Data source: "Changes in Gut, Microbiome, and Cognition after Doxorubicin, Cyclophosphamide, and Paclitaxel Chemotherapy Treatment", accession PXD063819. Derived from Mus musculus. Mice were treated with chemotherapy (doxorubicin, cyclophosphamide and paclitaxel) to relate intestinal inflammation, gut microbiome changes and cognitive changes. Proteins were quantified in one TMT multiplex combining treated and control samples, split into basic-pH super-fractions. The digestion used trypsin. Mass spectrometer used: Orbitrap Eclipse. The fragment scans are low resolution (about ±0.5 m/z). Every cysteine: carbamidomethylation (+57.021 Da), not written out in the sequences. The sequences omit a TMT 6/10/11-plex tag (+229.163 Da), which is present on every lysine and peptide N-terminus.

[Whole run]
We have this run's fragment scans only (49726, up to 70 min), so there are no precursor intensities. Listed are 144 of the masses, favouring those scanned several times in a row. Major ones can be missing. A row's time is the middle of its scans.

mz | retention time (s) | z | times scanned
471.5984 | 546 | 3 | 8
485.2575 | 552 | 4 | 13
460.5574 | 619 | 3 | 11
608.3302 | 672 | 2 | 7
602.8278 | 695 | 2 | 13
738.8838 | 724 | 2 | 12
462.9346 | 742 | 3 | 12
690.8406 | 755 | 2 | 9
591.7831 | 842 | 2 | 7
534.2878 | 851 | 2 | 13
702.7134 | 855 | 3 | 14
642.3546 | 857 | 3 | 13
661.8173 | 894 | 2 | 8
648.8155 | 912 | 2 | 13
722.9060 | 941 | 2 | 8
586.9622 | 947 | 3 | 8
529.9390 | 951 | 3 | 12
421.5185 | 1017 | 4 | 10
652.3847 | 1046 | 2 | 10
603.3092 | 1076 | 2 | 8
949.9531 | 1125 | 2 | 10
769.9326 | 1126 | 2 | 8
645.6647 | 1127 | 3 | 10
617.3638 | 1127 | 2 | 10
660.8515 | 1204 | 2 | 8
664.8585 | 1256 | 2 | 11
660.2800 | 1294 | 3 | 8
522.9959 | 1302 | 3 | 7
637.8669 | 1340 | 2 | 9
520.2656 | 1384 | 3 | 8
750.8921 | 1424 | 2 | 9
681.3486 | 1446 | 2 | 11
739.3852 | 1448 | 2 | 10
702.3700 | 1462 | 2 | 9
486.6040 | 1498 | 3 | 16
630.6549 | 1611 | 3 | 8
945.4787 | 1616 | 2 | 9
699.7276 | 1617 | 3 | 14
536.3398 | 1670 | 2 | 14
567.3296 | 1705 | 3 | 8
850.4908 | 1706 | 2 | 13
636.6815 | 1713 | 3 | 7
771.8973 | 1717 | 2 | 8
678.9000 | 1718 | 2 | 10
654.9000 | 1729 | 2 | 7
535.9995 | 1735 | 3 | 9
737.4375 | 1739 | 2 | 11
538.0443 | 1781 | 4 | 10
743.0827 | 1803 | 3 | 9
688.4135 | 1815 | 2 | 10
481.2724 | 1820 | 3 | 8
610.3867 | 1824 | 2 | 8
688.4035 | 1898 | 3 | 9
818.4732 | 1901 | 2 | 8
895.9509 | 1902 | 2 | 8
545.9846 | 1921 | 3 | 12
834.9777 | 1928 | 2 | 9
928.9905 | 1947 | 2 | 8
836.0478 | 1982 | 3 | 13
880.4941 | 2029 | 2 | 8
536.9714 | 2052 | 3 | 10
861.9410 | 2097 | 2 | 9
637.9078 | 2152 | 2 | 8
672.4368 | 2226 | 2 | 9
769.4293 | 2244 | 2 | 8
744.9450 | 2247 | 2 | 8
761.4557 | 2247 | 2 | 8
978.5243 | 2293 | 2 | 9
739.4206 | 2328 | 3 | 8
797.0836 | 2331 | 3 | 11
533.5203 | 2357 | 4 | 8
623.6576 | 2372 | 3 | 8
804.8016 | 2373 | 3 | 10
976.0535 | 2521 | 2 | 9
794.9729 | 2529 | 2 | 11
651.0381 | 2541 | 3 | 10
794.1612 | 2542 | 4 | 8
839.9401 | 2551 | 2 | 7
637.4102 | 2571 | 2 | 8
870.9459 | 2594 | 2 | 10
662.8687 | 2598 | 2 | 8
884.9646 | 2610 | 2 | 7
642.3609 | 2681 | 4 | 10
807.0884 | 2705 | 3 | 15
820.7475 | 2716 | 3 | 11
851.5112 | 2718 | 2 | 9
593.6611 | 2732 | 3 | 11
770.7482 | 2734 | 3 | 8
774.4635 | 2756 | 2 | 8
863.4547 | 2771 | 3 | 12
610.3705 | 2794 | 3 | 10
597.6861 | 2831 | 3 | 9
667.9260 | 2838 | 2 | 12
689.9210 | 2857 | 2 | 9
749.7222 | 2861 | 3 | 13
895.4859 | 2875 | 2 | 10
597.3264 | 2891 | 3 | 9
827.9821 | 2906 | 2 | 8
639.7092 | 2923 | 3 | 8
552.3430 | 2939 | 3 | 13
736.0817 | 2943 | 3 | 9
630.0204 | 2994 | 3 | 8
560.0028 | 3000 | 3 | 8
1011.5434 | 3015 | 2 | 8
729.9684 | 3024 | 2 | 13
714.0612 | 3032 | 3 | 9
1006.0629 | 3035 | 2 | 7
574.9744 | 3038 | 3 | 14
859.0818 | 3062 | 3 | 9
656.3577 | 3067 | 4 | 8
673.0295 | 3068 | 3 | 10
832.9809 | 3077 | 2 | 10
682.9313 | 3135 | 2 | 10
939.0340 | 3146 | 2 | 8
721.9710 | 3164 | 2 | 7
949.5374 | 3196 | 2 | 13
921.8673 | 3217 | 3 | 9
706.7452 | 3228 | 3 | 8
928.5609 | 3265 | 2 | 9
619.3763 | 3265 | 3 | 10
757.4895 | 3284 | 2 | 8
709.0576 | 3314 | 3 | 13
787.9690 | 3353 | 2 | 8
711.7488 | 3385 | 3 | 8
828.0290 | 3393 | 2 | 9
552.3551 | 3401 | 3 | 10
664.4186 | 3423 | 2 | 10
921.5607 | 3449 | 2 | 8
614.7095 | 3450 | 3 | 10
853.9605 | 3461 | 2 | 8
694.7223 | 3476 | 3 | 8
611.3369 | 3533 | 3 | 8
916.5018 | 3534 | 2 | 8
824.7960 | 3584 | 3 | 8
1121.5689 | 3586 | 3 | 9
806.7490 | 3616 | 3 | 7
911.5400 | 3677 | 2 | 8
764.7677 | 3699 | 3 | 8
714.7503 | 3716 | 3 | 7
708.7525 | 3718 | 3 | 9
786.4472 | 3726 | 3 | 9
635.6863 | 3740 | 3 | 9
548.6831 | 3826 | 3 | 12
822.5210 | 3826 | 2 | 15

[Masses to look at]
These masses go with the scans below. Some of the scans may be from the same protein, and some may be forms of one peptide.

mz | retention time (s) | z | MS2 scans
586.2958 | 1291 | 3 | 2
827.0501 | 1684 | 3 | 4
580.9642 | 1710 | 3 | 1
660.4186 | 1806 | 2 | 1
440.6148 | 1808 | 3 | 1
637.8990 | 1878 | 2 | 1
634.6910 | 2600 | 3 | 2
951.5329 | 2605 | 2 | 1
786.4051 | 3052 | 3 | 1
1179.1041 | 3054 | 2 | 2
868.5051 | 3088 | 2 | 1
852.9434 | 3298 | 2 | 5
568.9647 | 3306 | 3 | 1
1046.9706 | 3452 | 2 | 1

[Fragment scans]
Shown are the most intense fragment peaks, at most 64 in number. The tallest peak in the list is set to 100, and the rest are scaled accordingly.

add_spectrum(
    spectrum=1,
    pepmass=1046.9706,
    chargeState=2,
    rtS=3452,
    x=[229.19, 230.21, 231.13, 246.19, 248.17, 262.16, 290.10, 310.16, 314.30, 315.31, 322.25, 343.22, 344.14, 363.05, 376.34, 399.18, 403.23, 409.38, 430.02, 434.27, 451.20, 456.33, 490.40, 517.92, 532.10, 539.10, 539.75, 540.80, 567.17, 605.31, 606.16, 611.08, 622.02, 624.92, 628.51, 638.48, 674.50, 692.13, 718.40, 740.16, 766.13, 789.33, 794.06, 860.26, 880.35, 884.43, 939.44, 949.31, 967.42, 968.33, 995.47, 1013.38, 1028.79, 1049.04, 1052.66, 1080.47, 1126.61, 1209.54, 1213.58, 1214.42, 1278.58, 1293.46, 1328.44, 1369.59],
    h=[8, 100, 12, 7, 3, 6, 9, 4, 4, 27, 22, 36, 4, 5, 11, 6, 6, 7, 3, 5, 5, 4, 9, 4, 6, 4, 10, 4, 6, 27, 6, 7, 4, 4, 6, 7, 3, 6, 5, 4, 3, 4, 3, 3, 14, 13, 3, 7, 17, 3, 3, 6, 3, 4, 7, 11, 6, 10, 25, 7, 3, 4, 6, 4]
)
Fragment ions: y2 +FR = 322.25 | y3 +E = 451.20 | y6 +CLC = 884.43 | y7 +E = 1013.38 | y8 +L = 1126.61 | y9 +S = 1213.58 | y10 +D = 1328.44 | b1 +I = 343.22 | b2 +F = 490.40 | b3 +D = 605.31 | b5 +CD = 880.35 | b6 +S = 967.42 | b7 +L = 1080.47 | b8 +E = 1209.54 | b9 +C = 1369.59 | y3-NH3 = 434.27 | y7-H2O = 995.47 | b6-H2O = 949.31 | a1 = 315.31 | a6 = 939.44 | b3 isotope = 606.16 | b6 isotope = 968.33 | y9 isotope = 1214.42
What it could be:
1. IFDCDSLECLCEFR: 99%
From: p21-activated protein kinase-interacting protein 1 (Pak1ip1, Q9DCE5)

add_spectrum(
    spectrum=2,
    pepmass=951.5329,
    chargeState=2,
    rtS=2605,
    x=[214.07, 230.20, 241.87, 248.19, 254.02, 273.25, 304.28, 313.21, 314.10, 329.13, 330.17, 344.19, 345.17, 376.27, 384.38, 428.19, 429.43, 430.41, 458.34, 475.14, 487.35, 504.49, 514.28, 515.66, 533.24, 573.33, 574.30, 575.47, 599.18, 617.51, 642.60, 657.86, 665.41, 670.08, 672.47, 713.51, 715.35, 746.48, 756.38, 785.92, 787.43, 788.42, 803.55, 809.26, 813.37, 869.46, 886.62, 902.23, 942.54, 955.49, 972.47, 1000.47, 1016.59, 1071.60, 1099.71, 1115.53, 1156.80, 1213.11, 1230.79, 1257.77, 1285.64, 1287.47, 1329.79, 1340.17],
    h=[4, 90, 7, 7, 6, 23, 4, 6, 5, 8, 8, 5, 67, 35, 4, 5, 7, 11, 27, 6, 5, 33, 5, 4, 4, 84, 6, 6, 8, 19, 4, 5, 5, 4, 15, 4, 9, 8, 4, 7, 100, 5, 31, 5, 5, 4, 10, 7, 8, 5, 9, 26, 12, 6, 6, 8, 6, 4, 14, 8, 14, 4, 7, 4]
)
Fragment ions: y1 +K = 376.27 | y2 +Q = 504.49 | y3 +I = 617.51 | y4 +E = 746.48 | y5 +G = 803.55 | y7 +NV = 1016.59 | y9 +DV = 1230.79 | y10 +V = 1329.79 | y10²⁺ = 665.41 | b1 +D = 345.17 | b2 +I = 458.34 | b3 +D = 573.33 | b4 +V = 672.47 | b5 +D = 787.43 | b6 +V = 886.62 | b7 +N = 1000.47 | b8 +V = 1099.71 | b10 +GE = 1285.64 | y2-NH3 = 487.35 | a2 = 430.41 | a7 = 972.47 | a8 = 1071.60 | p-H2O²⁺ = 942.54 | b3 isotope = 574.30 | b5 isotope = 788.42
What it could be:
1. DIDVDVNVGEIQK: 99%
From: Pancreatic lipase-related protein 2 (Pnliprp2, P17892)

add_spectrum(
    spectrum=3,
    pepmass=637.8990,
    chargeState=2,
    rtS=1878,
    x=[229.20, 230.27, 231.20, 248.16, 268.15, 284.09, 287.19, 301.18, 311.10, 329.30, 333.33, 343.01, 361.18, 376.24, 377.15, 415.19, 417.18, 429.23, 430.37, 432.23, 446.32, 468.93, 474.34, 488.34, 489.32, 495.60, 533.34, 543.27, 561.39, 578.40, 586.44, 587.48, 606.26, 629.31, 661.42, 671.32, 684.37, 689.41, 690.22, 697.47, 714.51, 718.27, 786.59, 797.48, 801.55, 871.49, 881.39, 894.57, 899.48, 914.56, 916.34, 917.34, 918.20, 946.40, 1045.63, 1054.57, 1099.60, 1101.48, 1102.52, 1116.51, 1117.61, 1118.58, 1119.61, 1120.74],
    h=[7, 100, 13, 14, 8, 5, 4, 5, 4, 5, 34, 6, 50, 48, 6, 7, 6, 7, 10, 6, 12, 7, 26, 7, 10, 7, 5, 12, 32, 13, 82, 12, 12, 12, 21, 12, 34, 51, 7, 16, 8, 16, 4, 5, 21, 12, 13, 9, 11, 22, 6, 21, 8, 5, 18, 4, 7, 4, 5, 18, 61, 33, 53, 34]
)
Fragment ions: y1 +K = 376.24 | y2 +L = 489.32 | y3 +P = 586.44 | y4 +Q = 714.51 | y5 +S = 801.55 | y6 +L = 914.56 | b1 +M = 361.18 | b2 +L = 474.34 | b3 +S = 561.39 | b4 +Q = 689.41 | b5 +P = 786.59 | b6 +L = 899.48 | y4-NH3 = 697.47 | b3-H2O = 543.27 | b4-H2O = 671.32 | a1 = 333.33 | a2 = 446.32 | a3 = 533.34 | a4 = 661.42 | y1 isotope = 377.15 | y3 isotope = 587.48 | b4 isotope = 690.22
What it could be:
1. MLSQPLK: 99%
From: Serine hydroxymethyltransferase, cytosolic (Shmt1, P50431)

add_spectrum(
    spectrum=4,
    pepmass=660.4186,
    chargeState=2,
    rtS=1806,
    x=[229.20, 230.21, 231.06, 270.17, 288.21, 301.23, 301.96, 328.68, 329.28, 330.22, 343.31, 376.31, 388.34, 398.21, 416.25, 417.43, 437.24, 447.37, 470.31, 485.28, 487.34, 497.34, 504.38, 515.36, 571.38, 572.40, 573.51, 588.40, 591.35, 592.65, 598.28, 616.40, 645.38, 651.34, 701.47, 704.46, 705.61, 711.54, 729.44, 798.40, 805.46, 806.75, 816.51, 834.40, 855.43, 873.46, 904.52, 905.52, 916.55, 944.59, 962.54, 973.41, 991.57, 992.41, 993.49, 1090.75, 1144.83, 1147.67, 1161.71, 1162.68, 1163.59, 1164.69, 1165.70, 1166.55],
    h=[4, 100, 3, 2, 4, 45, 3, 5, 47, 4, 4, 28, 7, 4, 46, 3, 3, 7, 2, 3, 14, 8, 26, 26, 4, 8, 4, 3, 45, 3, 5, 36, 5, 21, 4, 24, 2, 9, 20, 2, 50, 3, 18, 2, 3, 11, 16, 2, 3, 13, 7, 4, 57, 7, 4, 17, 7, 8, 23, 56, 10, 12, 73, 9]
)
Fragment ions: y1 +K = 376.31 | y2 +A = 447.37 | y3 +G = 504.38 | y4 +S = 591.35 | y5 +L = 704.46 | y6 +T = 805.46 | y7 +V = 904.52 | y8 +S = 991.57 | b1 +V = 329.28 | b2 +S = 416.25 | b3 +V = 515.36 | b4 +T = 616.40 | b5 +L = 729.44 | b6 +S = 816.51 | b7 +G = 873.46 | b8 +A = 944.59 | b2-H2O = 398.21 | b3-H2O = 497.34 | b4-H2O = 598.28 | b5-H2O = 711.54 | b6-H2O = 798.40 | b7-H2O = 855.43 | a1 = 301.23 | a2 = 388.34 | a4 = 588.40 | a5 = 701.47 | a8 = 916.55 | a3 or y3-NH3 = 487.34 | p-H2O²⁺ = 651.34 | b2 isotope = 417.43 | y5 isotope = 705.61 | y7 isotope = 905.52 | y8 isotope = 992.41
What it could be:
1. VSVTLSGAK: 99%
From: Pancreatic lipase-related protein 2 (Pnliprp2, P17892)

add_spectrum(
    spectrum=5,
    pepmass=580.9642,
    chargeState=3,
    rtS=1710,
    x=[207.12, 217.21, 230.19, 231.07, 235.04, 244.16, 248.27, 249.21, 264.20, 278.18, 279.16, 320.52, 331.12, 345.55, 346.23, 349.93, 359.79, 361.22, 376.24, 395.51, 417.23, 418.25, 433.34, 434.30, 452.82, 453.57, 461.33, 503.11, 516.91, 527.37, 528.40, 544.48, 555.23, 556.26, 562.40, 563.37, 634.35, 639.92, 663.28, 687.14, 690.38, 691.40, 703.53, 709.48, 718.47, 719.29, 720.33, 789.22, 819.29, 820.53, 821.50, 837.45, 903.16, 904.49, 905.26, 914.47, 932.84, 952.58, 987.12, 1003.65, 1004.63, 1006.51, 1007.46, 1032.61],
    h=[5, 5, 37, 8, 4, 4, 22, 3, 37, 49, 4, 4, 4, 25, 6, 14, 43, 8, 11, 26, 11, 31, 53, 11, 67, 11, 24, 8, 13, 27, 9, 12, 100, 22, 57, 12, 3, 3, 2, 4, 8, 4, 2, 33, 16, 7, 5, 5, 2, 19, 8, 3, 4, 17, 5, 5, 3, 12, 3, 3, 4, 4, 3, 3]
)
Fragment ions: y1 +K = 376.24 | y2 +G = 433.34 | y2²⁺ = 217.21 | y3 +E = 562.40 | y4 +F = 709.48 | y5 +Q = 837.45 | y6 +D = 952.58 | y10³⁺ = 461.33 | b1 +M = 361.22 | b2 +G = 418.25 | b3 +H = 555.23 | b3²⁺ = 278.18 | b4 +Y = 718.47 | b4²⁺ = 359.79 | b5²⁺ +A = 395.51 | b6 +D = 904.49 | b6²⁺ = 452.82 | b7 +Q = 1032.61 | b7²⁺ = 516.91 | y3-H2O = 544.48 | y5-NH3 = 820.53 | a3 = 527.37 | a4 = 690.38 | y2 isotope = 434.30 | b3 isotope = 556.26 | y3 isotope = 563.37 | b4 isotope = 719.29 | y5-NH3 isotope = 821.50
What it could be:
1. MGHYADQFEGK: 99%
From: Pancreatic lipase-related protein 2 (Pnliprp2, P17892)

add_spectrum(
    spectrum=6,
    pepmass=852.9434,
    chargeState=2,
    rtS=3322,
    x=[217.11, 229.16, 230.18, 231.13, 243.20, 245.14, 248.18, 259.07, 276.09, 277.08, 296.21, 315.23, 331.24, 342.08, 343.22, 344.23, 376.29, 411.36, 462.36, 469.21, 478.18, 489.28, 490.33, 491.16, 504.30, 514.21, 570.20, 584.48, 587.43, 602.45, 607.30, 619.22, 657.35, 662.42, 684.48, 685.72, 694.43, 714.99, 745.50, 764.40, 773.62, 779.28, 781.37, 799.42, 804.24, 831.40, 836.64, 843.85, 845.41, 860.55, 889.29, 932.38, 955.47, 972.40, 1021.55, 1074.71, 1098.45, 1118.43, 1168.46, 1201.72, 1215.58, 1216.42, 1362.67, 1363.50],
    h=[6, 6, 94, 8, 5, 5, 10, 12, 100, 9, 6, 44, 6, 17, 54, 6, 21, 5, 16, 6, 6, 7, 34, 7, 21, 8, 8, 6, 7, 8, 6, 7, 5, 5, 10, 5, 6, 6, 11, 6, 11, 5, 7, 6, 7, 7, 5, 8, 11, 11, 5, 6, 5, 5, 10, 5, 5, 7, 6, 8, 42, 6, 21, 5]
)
Fragment ions: y2 +TR = 276.09 | y4 +ID = 504.30 | y5 +D = 619.22 | y7 +PE = 845.41 | y8 +S = 932.38 | y9 +W = 1118.43 | y10 +P = 1215.58 | y11 +F = 1362.67 | b1 +I = 343.22 | b2 +F = 490.33 | b3 +P = 587.43 | b4 +W = 773.62 | b5 +S = 860.55 | b8 +PED = 1201.72 | y2-NH3 = 259.07 | a1 = 315.23 | a2 = 462.36 | a4 = 745.50 | b2 isotope = 491.16 | y10 isotope = 1216.42 | y11 isotope = 1363.50
What it could be:
1. IFPWSPEDIDTR: 99%
From: Pancreatic lipase-related protein 2 (Pnliprp2, P17892)

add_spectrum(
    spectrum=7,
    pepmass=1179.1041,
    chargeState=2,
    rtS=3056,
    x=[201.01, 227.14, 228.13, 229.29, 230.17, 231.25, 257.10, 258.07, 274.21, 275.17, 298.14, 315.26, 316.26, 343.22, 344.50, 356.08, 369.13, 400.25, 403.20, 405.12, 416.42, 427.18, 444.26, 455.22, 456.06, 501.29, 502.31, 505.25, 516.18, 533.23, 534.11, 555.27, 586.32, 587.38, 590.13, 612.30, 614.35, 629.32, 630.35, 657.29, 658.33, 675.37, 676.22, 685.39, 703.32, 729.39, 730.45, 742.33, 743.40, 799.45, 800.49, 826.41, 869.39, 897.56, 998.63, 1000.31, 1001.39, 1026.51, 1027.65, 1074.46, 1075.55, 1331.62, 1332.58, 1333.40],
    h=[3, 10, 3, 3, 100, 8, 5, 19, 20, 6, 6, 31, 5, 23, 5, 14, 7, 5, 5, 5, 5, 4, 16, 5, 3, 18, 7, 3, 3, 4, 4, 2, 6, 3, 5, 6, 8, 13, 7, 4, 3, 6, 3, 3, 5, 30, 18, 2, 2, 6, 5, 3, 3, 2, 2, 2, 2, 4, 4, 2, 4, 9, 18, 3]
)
Fragment ions: y2 +VR = 274.21 | y3 +E = 403.20 | y5 +PE = 629.32 | y6 +L = 742.33 | y7 +G = 799.45 | y9 +FQ = 1074.46 | y11 +PC = 1331.62 | b1 +I = 343.22 | b2 +T = 444.26 | b3 +G = 501.29 | b4 +L = 614.35 | b5 +D = 729.39 | b6 +P = 826.41 | b7 +A = 897.56 | b8 +E = 1026.51 | y2-NH3 = 257.10 | y5-NH3 = 612.30 | a1 = 315.26 | a2 = 416.42 | a4 = 586.32 | a8 = 998.63 | b3 isotope = 502.31 | y5 isotope = 630.35 | b5 isotope = 730.45
What it could be:
1. ITGLDPAEPCFQGLPEEVR: 99%
From: Pancreatic lipase-related protein 2 (Pnliprp2, P17892)

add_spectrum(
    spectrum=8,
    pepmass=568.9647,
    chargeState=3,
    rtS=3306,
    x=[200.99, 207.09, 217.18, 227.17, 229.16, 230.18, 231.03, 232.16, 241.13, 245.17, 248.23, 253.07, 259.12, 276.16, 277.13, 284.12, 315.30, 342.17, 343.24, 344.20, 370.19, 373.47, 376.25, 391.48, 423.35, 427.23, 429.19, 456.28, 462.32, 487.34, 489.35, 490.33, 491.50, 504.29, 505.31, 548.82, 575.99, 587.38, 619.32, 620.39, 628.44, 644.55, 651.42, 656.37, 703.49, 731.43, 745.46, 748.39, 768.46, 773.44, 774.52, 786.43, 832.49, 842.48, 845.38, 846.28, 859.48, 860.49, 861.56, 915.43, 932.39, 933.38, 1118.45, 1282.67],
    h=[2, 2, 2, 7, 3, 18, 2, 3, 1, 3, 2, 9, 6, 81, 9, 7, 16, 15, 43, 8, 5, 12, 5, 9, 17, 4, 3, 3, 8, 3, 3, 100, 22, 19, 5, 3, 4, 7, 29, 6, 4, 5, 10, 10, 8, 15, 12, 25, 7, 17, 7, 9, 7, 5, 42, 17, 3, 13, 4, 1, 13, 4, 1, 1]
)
Same neutral mass as scan 6, at another charge and at about the same time. Recurring here: scan 6's b4, b5, y2, y4, y5, y7, y8 and y9.
Fragment ions: y2 +TR = 276.16 | y4 +ID = 504.29 | y5 +D = 619.32 | y6 +E = 748.39 | y7 +P = 845.38 | y7²⁺ = 423.35 | y8 +S = 932.39 | y9 +W = 1118.45 | b1 +I = 343.24 | b2 +F = 490.33 | b3 +P = 587.38 | b4 +W = 773.44 | b5 +S = 860.49 | y2-NH3 = 259.12 | y4-NH3 = 487.34 | b5-H2O = 842.48 | a1 = 315.30 | a2 = 462.32 | a4 = 745.46 | a5 = 832.49 | b2 isotope = 491.50 | y4 isotope = 505.31 | y5 isotope = 620.39 | b4 isotope = 774.52 | y7 isotope = 846.28 | b5 isotope = 861.56 | y8 isotope = 933.38
What it could be:
1. IFPWSPEDIDTR: 99%
From: Pancreatic lipase-related protein 2 (Pnliprp2, P17892)

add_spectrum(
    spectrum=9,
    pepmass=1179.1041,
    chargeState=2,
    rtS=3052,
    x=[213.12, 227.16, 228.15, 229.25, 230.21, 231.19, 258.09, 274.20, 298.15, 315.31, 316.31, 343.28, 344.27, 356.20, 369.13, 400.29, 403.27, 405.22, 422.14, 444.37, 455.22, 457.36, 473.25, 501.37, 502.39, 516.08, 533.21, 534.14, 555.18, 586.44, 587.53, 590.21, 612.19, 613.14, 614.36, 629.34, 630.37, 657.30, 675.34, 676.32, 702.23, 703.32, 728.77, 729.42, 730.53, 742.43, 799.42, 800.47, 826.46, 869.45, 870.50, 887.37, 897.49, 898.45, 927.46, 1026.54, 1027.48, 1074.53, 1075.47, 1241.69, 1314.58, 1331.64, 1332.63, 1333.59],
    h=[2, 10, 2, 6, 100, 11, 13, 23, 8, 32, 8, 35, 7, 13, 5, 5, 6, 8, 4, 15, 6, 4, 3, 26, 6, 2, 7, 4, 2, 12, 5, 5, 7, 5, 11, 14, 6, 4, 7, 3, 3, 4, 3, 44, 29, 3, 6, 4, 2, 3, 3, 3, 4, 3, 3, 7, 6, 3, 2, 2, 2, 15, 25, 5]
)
Same precursor as scan 7 and at about the same time. Shared peaks include scan 7's b8, y2, y3, y5, y6, y7, y9 and y11.
Fragment ions: y2 +VR = 274.20 | y3 +E = 403.27 | y5 +PE = 629.34 | y6 +L = 742.43 | y7 +G = 799.42 | y8 +Q = 927.46 | y9 +F = 1074.53 | y11 +PC = 1331.64 | b1 +I = 343.28 | b2 +T = 444.37 | b3 +G = 501.37 | b4 +L = 614.36 | b5 +D = 729.42 | b6 +P = 826.46 | b7 +A = 897.49 | b8 +E = 1026.54 | y11-NH3 = 1314.58 | a1 = 315.31 | a3 = 473.25 | a4 = 586.44 | a7 = 869.45 | b3 isotope = 502.39 | y5 isotope = 630.37 | b8 isotope = 1027.48 | y9 isotope = 1075.47
What it could be:
1. ITGLDPAEPCFQGLPEEVR: 99%
From: Pancreatic lipase-related protein 2 (Pnliprp2, P17892)

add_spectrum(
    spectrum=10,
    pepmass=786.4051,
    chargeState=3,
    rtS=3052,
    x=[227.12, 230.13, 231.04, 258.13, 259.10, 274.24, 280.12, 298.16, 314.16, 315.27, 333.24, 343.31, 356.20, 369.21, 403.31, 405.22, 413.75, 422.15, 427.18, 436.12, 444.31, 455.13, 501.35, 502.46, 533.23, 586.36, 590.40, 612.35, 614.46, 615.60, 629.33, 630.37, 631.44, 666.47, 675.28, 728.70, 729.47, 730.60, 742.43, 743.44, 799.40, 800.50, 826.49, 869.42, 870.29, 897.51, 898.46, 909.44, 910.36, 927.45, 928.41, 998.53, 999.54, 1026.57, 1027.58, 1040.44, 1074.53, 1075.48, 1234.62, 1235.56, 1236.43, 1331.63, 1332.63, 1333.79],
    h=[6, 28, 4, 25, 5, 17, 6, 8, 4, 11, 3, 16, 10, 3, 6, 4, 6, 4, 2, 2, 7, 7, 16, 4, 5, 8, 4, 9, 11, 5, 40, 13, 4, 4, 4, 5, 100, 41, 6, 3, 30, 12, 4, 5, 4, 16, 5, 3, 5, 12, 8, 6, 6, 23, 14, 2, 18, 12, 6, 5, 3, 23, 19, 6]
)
The same neutral mass as scan 7, in a different charge state and at about the same time. Recurring here: that scan's b8, y2, y3, y5, y6, y7, y9 and y11.
Fragment ions: y2 +VR = 274.24 | y3 +E = 403.31 | y5 +PE = 629.33 | y6 +L = 742.43 | y7 +G = 799.40 | y8 +Q = 927.45 | y9 +F = 1074.53 | y10 +C = 1234.62 | y11 +P = 1331.63 | y11²⁺ = 666.47 | b1 +I = 343.31 | b2 +T = 444.31 | b3 +G = 501.35 | b4 +L = 614.46 | b5 +D = 729.47 | b6 +P = 826.49 | b7 +A = 897.51 | b8 +E = 1026.57 | y5-NH3 = 612.35 | y8-H2O = 909.44 | a8 = 998.53 | a1 or y5²⁺ = 315.27 | b3 isotope = 502.46 | b4 isotope = 615.60 | y5 isotope = 630.37 | b5 isotope = 730.60 | y6 isotope = 743.44 | y7 isotope = 800.50 | b7 isotope = 898.46 | y8 isotope = 928.41 | b8 isotope = 1027.58 | y9 isotope = 1075.48 | y10 isotope = 1235.56 | y11 isotope = 1332.63
What it could be:
1. ITGLDPAEPCFQGLPEEVR: 99%
From: Pancreatic lipase-related protein 2 (Pnliprp2, P17892)

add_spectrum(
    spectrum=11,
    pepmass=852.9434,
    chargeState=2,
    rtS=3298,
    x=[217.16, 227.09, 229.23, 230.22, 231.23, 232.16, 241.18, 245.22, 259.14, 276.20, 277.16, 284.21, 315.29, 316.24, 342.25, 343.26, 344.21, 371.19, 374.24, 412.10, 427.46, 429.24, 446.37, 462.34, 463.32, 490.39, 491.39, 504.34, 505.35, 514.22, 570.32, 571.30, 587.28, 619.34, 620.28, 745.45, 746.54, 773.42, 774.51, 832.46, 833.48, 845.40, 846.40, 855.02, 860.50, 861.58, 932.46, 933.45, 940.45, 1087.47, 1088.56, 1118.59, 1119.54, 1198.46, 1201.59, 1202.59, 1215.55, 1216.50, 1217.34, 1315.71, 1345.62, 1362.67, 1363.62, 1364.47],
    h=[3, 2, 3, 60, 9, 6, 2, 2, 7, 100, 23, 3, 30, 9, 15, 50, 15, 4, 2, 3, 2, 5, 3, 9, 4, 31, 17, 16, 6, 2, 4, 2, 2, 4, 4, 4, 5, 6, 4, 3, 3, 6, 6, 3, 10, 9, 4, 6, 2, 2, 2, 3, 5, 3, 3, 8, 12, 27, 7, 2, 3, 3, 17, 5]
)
The same precursor as scan 6 and at about the same time. The peaks in common include that scan's y2, y4, y5, y7, y8, y9, y10 and y11.
Fragment ions: y2 +TR = 276.20 | y4 +ID = 504.34 | y5 +D = 619.34 | y7 +PE = 845.40 | y8 +S = 932.46 | y9 +W = 1118.59 | y10 +P = 1215.55 | y11 +F = 1362.67 | b1 +I = 343.26 | b2 +F = 490.39 | b3 +P = 587.28 | b4 +W = 773.42 | b5 +S = 860.50 | b8 +PED = 1201.59 | y2-NH3 = 259.14 | y3-NH3 = 374.24 | y10-NH3 = 1198.46 | y11-NH3 = 1345.62 | b3-NH3 = 570.32 | a1 = 315.29 | a2 = 462.34 | a4 = 745.45 | a5 = 832.46 | y4 isotope = 505.35
What it could be:
1. IFPWSPEDIDTR: 99%
From: Pancreatic lipase-related protein 2 (Pnliprp2, P17892)

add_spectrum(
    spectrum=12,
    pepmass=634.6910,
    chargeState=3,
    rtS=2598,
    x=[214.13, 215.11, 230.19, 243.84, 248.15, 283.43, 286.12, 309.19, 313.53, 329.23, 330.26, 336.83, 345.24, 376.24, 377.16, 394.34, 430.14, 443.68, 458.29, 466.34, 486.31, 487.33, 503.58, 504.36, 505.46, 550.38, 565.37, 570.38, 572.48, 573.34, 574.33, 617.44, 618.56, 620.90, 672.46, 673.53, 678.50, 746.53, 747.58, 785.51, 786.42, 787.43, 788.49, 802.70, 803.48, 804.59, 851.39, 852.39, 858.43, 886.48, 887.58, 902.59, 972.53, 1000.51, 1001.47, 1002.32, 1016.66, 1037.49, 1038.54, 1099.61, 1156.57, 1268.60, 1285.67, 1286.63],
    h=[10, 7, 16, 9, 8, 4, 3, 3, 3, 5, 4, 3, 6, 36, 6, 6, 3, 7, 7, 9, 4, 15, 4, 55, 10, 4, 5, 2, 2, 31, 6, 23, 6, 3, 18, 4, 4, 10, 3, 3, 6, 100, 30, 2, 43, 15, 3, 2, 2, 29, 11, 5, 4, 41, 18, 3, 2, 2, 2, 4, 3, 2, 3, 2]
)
The same neutral mass as scan 2, at another charge and at about the same time. Recurring here: scan 2's b8, b10, y1, y2, y3, y4, y5 and y7.
Fragment ions: y1 +K = 376.24 | y2 +Q = 504.36 | y3 +I = 617.44 | y3²⁺ = 309.19 | y4 +E = 746.53 | y5 +G = 803.48 | y6 +V = 902.59 | y7 +N = 1016.66 | b1 +D = 345.24 | b2 +I = 458.29 | b3 +D = 573.34 | b4 +V = 672.46 | b5 +D = 787.43 | b6 +V = 886.48 | b7 +N = 1000.51 | b8 +V = 1099.61 | b9 +G = 1156.57 | b10 +E = 1285.67 | y2-H2O = 486.31 | y2-NH3 = 487.33 | y5-H2O = 785.51 | b10-NH3 = 1268.60 | y1 isotope = 377.16 | y2 isotope = 505.46 | b3 isotope = 574.33 | y3 isotope = 618.56 | b4 isotope = 673.53 | y4 isotope = 747.58 | b5 isotope = 788.49 | y5 isotope = 804.59 | b6 isotope = 887.58 | b7 isotope = 1001.47 | b10 isotope = 1286.63
What it could be:
1. DIDVDVNVGEIQK: 99%
From: Pancreatic lipase-related protein 2 (Pnliprp2, P17892)

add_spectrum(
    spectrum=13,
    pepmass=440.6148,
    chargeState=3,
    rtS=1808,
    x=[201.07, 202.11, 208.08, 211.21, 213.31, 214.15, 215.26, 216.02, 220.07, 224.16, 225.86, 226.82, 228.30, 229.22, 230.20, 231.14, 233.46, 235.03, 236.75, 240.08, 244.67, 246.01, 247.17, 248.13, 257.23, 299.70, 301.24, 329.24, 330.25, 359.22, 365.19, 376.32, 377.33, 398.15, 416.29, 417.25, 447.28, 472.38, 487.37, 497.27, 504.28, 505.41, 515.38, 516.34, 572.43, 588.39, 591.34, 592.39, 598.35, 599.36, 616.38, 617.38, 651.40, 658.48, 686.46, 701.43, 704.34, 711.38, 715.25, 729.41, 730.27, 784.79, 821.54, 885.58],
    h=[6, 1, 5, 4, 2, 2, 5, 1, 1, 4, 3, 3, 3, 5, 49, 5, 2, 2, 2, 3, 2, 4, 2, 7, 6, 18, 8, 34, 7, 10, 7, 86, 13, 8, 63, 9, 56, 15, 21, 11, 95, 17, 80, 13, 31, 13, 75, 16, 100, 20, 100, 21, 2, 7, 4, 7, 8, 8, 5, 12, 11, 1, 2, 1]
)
Same neutral mass as scan 4, at another charge and at about the same time. Shared peaks include that scan's b3, b4, b5, y1, y2, y3, y4 and y5.
Fragment ions: y1 +K = 376.32 | y2 +A = 447.28 | y2²⁺ = 224.16 | y3 +G = 504.28 | y4 +S = 591.34 | y5 +L = 704.34 | b1 +V = 329.24 | b2 +S = 416.29 | b3 +V = 515.38 | b4 +T = 616.38 | b5 +L = 729.41 | b5²⁺ = 365.19 | y1-NH3 = 359.22 | y5-H2O = 686.46 | b3-H2O = 497.27 | b4-H2O = 598.35 | b4-H2O²⁺ = 299.70 | a1 = 301.24 | y1 isotope = 377.33 | b2 isotope = 417.25 | y3 isotope = 505.41 | b3 isotope = 516.34 | y4 isotope = 592.39 | b4-H2O isotope = 599.36 | b4 isotope = 617.38
What it could be:
1. VSVTLSGAK: 99%
From: Pancreatic lipase-related protein 2 (Pnliprp2, P17892)

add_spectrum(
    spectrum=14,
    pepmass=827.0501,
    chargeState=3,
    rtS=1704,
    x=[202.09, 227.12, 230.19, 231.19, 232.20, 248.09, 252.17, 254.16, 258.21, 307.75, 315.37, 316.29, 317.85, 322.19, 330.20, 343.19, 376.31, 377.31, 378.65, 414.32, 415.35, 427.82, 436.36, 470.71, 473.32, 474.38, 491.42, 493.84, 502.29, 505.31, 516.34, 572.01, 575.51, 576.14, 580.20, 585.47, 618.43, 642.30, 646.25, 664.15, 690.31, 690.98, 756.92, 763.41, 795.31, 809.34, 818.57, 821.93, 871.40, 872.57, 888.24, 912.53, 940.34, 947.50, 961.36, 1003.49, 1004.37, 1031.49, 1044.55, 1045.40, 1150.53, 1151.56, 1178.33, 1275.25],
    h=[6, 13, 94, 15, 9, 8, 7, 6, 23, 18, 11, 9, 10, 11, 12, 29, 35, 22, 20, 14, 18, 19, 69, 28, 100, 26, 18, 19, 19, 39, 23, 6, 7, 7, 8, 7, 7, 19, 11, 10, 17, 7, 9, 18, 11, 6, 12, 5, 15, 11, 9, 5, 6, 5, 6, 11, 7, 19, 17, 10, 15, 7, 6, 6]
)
Fragment ions: y1 +K = 376.31 | y2 +P = 473.32 | y4 +GC = 690.31 | y5 +Q = 818.57 | y6 +E = 947.50 | y7 +P = 1044.55 | b2 +FQ = 505.31 | b4²⁺ +HN = 378.65 | b5 +D = 871.40 | b5²⁺ = 436.36 | b6 +C = 1031.49 | b6²⁺ = 516.34 | a6 = 1003.49 | a7 = 1150.53 | b3 or y9-H2O²⁺ = 642.30 | y2 isotope = 474.38 | b5 isotope = 872.57 | y7 isotope = 1045.40
What it could be:
1. FQHNDCFPCPEQGCPK: 99%
From: Pancreatic lipase-related protein 2 (Pnliprp2, P17892)

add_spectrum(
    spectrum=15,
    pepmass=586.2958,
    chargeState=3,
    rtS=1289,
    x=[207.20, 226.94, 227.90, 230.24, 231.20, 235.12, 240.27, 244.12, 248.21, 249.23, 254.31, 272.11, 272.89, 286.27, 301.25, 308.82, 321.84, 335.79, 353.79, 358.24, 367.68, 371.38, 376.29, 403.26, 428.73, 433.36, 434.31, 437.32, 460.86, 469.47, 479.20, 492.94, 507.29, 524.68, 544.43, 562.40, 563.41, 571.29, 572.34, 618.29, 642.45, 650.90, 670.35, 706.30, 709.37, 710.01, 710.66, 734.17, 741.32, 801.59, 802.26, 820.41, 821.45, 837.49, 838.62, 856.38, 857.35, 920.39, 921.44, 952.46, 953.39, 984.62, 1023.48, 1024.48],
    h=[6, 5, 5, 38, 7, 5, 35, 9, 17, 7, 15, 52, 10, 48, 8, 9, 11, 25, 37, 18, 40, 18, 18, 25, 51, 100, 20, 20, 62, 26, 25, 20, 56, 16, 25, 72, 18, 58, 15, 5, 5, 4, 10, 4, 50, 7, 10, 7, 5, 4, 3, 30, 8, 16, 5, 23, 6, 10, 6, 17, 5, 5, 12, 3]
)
Compared with scan 5, this peptide measures about 15.99 Da heavier. The peaks in common include scan 5's y1, y2, y3, y4, y5 and y6. Shifted by that mass, divided by the ion's charge: scan 5's b3 to 571.29, b3²⁺ to 286.27, b4²⁺ to 367.68, b5²⁺ to 403.26, b6 to 920.39.
Fragment ions: y1 +K = 376.29 | y2 +G = 433.36 | y3 +E = 562.40 | y4 +F = 709.37 | y5 +Q = 837.49 | y6 +D = 952.46 | y7 +A = 1023.48 | b3 +M[+15.9949]GH = 571.29 | b3²⁺ = 286.27 | b4²⁺ +Y = 367.68 | b5²⁺ +A = 403.26 | b6 +D = 920.39 | b6²⁺ = 460.86 | b7²⁺ +Q = 524.68 | y1-H2O = 358.24 | y3-H2O = 544.43 | y3 isotope = 563.41 | b3 isotope = 572.34 | y5 isotope = 838.62 | b6 isotope = 921.44 | y6 isotope = 953.39 | y7 isotope = 1024.48
What it could be:
1. M[+15.9949]GHYADQFEGK: 99%
From: Pancreatic lipase-related protein 2 (Pnliprp2, P17892)

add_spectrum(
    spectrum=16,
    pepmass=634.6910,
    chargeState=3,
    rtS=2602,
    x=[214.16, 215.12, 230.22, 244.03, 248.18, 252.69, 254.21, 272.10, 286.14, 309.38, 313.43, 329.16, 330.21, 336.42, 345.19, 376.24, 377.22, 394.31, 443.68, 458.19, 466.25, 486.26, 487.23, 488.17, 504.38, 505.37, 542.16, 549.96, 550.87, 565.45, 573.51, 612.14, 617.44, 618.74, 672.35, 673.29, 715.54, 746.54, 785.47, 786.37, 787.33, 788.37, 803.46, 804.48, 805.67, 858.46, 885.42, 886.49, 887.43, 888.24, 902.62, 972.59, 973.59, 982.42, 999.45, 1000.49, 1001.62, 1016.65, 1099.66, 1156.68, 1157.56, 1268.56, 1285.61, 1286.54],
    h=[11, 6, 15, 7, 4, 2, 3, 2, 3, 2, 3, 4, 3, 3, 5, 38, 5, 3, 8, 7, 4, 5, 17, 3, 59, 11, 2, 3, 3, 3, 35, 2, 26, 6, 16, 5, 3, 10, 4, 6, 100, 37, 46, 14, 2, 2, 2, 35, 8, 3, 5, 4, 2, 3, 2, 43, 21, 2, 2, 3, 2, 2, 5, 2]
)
The same precursor as scan 12 and at about the same time. The peaks in common include that scan's b10, y1, y2, y3, y4, y5, y6 and y7.
Fragment ions: y1 +K = 376.24 | y2 +Q = 504.38 | y2²⁺ = 252.69 | y3 +I = 617.44 | y4 +E = 746.54 | y5 +G = 803.46 | y6 +V = 902.62 | y7 +N = 1016.65 | b1 +D = 345.19 | b2 +I = 458.19 | b4 +DV = 672.35 | b5 +D = 787.33 | b6 +V = 886.49 | b6²⁺ = 443.68 | b7 +N = 1000.49 | b8 +V = 1099.66 | b9 +G = 1156.68 | b10 +E = 1285.61 | y2-H2O = 486.26 | y2-NH3 = 487.23 | y5-H2O = 785.47 | y1 isotope = 377.22 | y2-NH3 isotope = 488.17 | y2 isotope = 505.37 | b4 isotope = 673.29 | b5 isotope = 788.37 | y5 isotope = 804.48 | b6 isotope = 887.43 | b7 isotope = 1001.62 | b9 isotope = 1157.56 | b10 isotope = 1286.54
What it could be:
1. DIDVDVNVGEIQK: 99%
From: Pancreatic lipase-related protein 2 (Pnliprp2, P17892)

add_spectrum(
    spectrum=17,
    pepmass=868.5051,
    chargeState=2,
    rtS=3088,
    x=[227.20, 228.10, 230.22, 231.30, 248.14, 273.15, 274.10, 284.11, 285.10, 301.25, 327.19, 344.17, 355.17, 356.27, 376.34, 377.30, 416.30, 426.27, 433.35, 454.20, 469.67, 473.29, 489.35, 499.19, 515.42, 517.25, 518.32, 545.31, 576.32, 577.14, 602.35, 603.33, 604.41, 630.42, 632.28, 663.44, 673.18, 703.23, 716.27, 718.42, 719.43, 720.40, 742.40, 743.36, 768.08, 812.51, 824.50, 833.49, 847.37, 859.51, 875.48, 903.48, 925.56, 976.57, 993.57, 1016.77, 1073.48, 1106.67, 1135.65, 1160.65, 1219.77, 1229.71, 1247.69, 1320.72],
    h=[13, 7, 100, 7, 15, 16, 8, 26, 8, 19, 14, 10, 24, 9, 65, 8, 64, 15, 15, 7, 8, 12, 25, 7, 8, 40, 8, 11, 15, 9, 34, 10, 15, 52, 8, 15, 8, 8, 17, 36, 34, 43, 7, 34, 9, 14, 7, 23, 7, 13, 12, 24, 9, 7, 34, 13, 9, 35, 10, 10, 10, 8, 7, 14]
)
Fragment ions: y1 +K = 376.34 | y2 +L = 489.35 | y3 +S = 576.32 | y4 +S = 663.44 | y5 +G = 720.40 | y6 +L = 833.49 | y7 +C = 993.57 | y8 +L = 1106.67 | y9 +I = 1219.77 | y10 +T = 1320.72 | y11²⁺ +D = 718.42 | b1 +A = 301.25 | b2 +D = 416.30 | b3 +T = 517.25 | b4 +I = 630.42 | b5 +L = 743.36 | b6 +C = 903.48 | b8 +LG = 1073.48 | b9 +S = 1160.65 | b10 +S = 1247.69 | y7-NH3 = 976.57 | b3-H2O = 499.19 | b10-H2O = 1229.71 | a1 = 273.15 | a4 = 602.35 | a6 = 875.48 | p-H2O²⁺ = 859.51 | y1 isotope = 377.30 | b3 isotope = 518.32
What it could be:
1. ADTILCLGSSLK: 99%
From: NAD-dependent protein deacetylase sirtuin-7 (Sirt7, Q8BKJ9)

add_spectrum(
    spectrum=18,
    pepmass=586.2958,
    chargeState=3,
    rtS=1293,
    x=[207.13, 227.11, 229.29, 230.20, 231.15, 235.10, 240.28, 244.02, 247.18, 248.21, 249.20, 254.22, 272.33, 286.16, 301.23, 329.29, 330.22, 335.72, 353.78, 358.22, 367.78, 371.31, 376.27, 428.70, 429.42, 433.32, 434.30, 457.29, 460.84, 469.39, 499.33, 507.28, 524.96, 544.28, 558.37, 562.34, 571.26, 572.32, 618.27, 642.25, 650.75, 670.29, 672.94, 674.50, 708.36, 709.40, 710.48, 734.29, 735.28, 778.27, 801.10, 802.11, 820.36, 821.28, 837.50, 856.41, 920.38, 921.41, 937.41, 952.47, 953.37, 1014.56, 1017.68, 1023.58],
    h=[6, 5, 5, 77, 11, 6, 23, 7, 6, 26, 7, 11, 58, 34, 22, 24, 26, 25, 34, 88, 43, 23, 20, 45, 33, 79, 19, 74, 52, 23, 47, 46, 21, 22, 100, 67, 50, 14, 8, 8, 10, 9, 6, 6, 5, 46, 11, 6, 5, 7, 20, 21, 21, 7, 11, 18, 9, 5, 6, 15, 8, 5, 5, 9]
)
The same precursor as scan 15 and at about the same time. The peaks in common include scan 15's b7²⁺, y1, y2, y3, y4, y5, y6 and y7.
Fragment ions: y1 +K = 376.27 | y2 +G = 433.32 | y3 +E = 562.34 | y4 +F = 709.40 | y5 +Q = 837.50 | y6 +D = 952.47 | y7 +A = 1023.58 | b3 +M[+15.9949]GH = 571.26 | b3²⁺ = 286.16 | b4 +Y = 734.29 | b4²⁺ = 367.78 | b6 +AD = 920.38 | b6²⁺ = 460.84 | b7²⁺ +Q = 524.96 | y1-H2O = 358.22 | y3-H2O = 544.28 | b3 isotope = 572.32 | y4 isotope = 710.48 | b6 isotope = 921.41 | y6 isotope = 953.37
What it could be:
1. M[+15.9949]GHYADQFEGK: 99%
From: Pancreatic lipase-related protein 2 (Pnliprp2, P17892)

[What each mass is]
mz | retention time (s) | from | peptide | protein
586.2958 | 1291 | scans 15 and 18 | M[+15.9949]GHYADQFEGK | Pnliprp2
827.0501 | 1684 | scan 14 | FQHNDCFPCPEQGCPK | Pnliprp2
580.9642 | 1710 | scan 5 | MGHYADQFEGK | Pnliprp2
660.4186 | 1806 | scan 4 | VSVTLSGAK | Pnliprp2
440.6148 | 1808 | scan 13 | VSVTLSGAK | Pnliprp2
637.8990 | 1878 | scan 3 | MLSQPLK | Shmt1
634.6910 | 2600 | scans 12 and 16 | DIDVDVNVGEIQK | Pnliprp2
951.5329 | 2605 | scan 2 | DIDVDVNVGEIQK | Pnliprp2
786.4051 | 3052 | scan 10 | ITGLDPAEPCFQGLPEEVR | Pnliprp2
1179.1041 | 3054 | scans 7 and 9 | ITGLDPAEPCFQGLPEEVR | Pnliprp2
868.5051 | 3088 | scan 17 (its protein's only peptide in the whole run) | ADTILCLGSSLK | Sirt7 (rests on one peptide)
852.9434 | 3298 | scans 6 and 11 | IFPWSPEDIDTR | Pnliprp2
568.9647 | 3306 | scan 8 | IFPWSPEDIDTR | Pnliprp2
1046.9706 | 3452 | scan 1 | IFDCDSLECLCEFR | Pak1ip1

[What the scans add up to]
- Scans 2, 4, 5, 6, 7, 8, 9, 10, 11, 12, 13, 14, 15, 16 and 18: 6 peptides of Pancreatic lipase-related protein 2 (Pnliprp2, P17892). These scans cover residues 57-68, 204-222, 323-349, 374-382 and 418-430 of its 482 residues.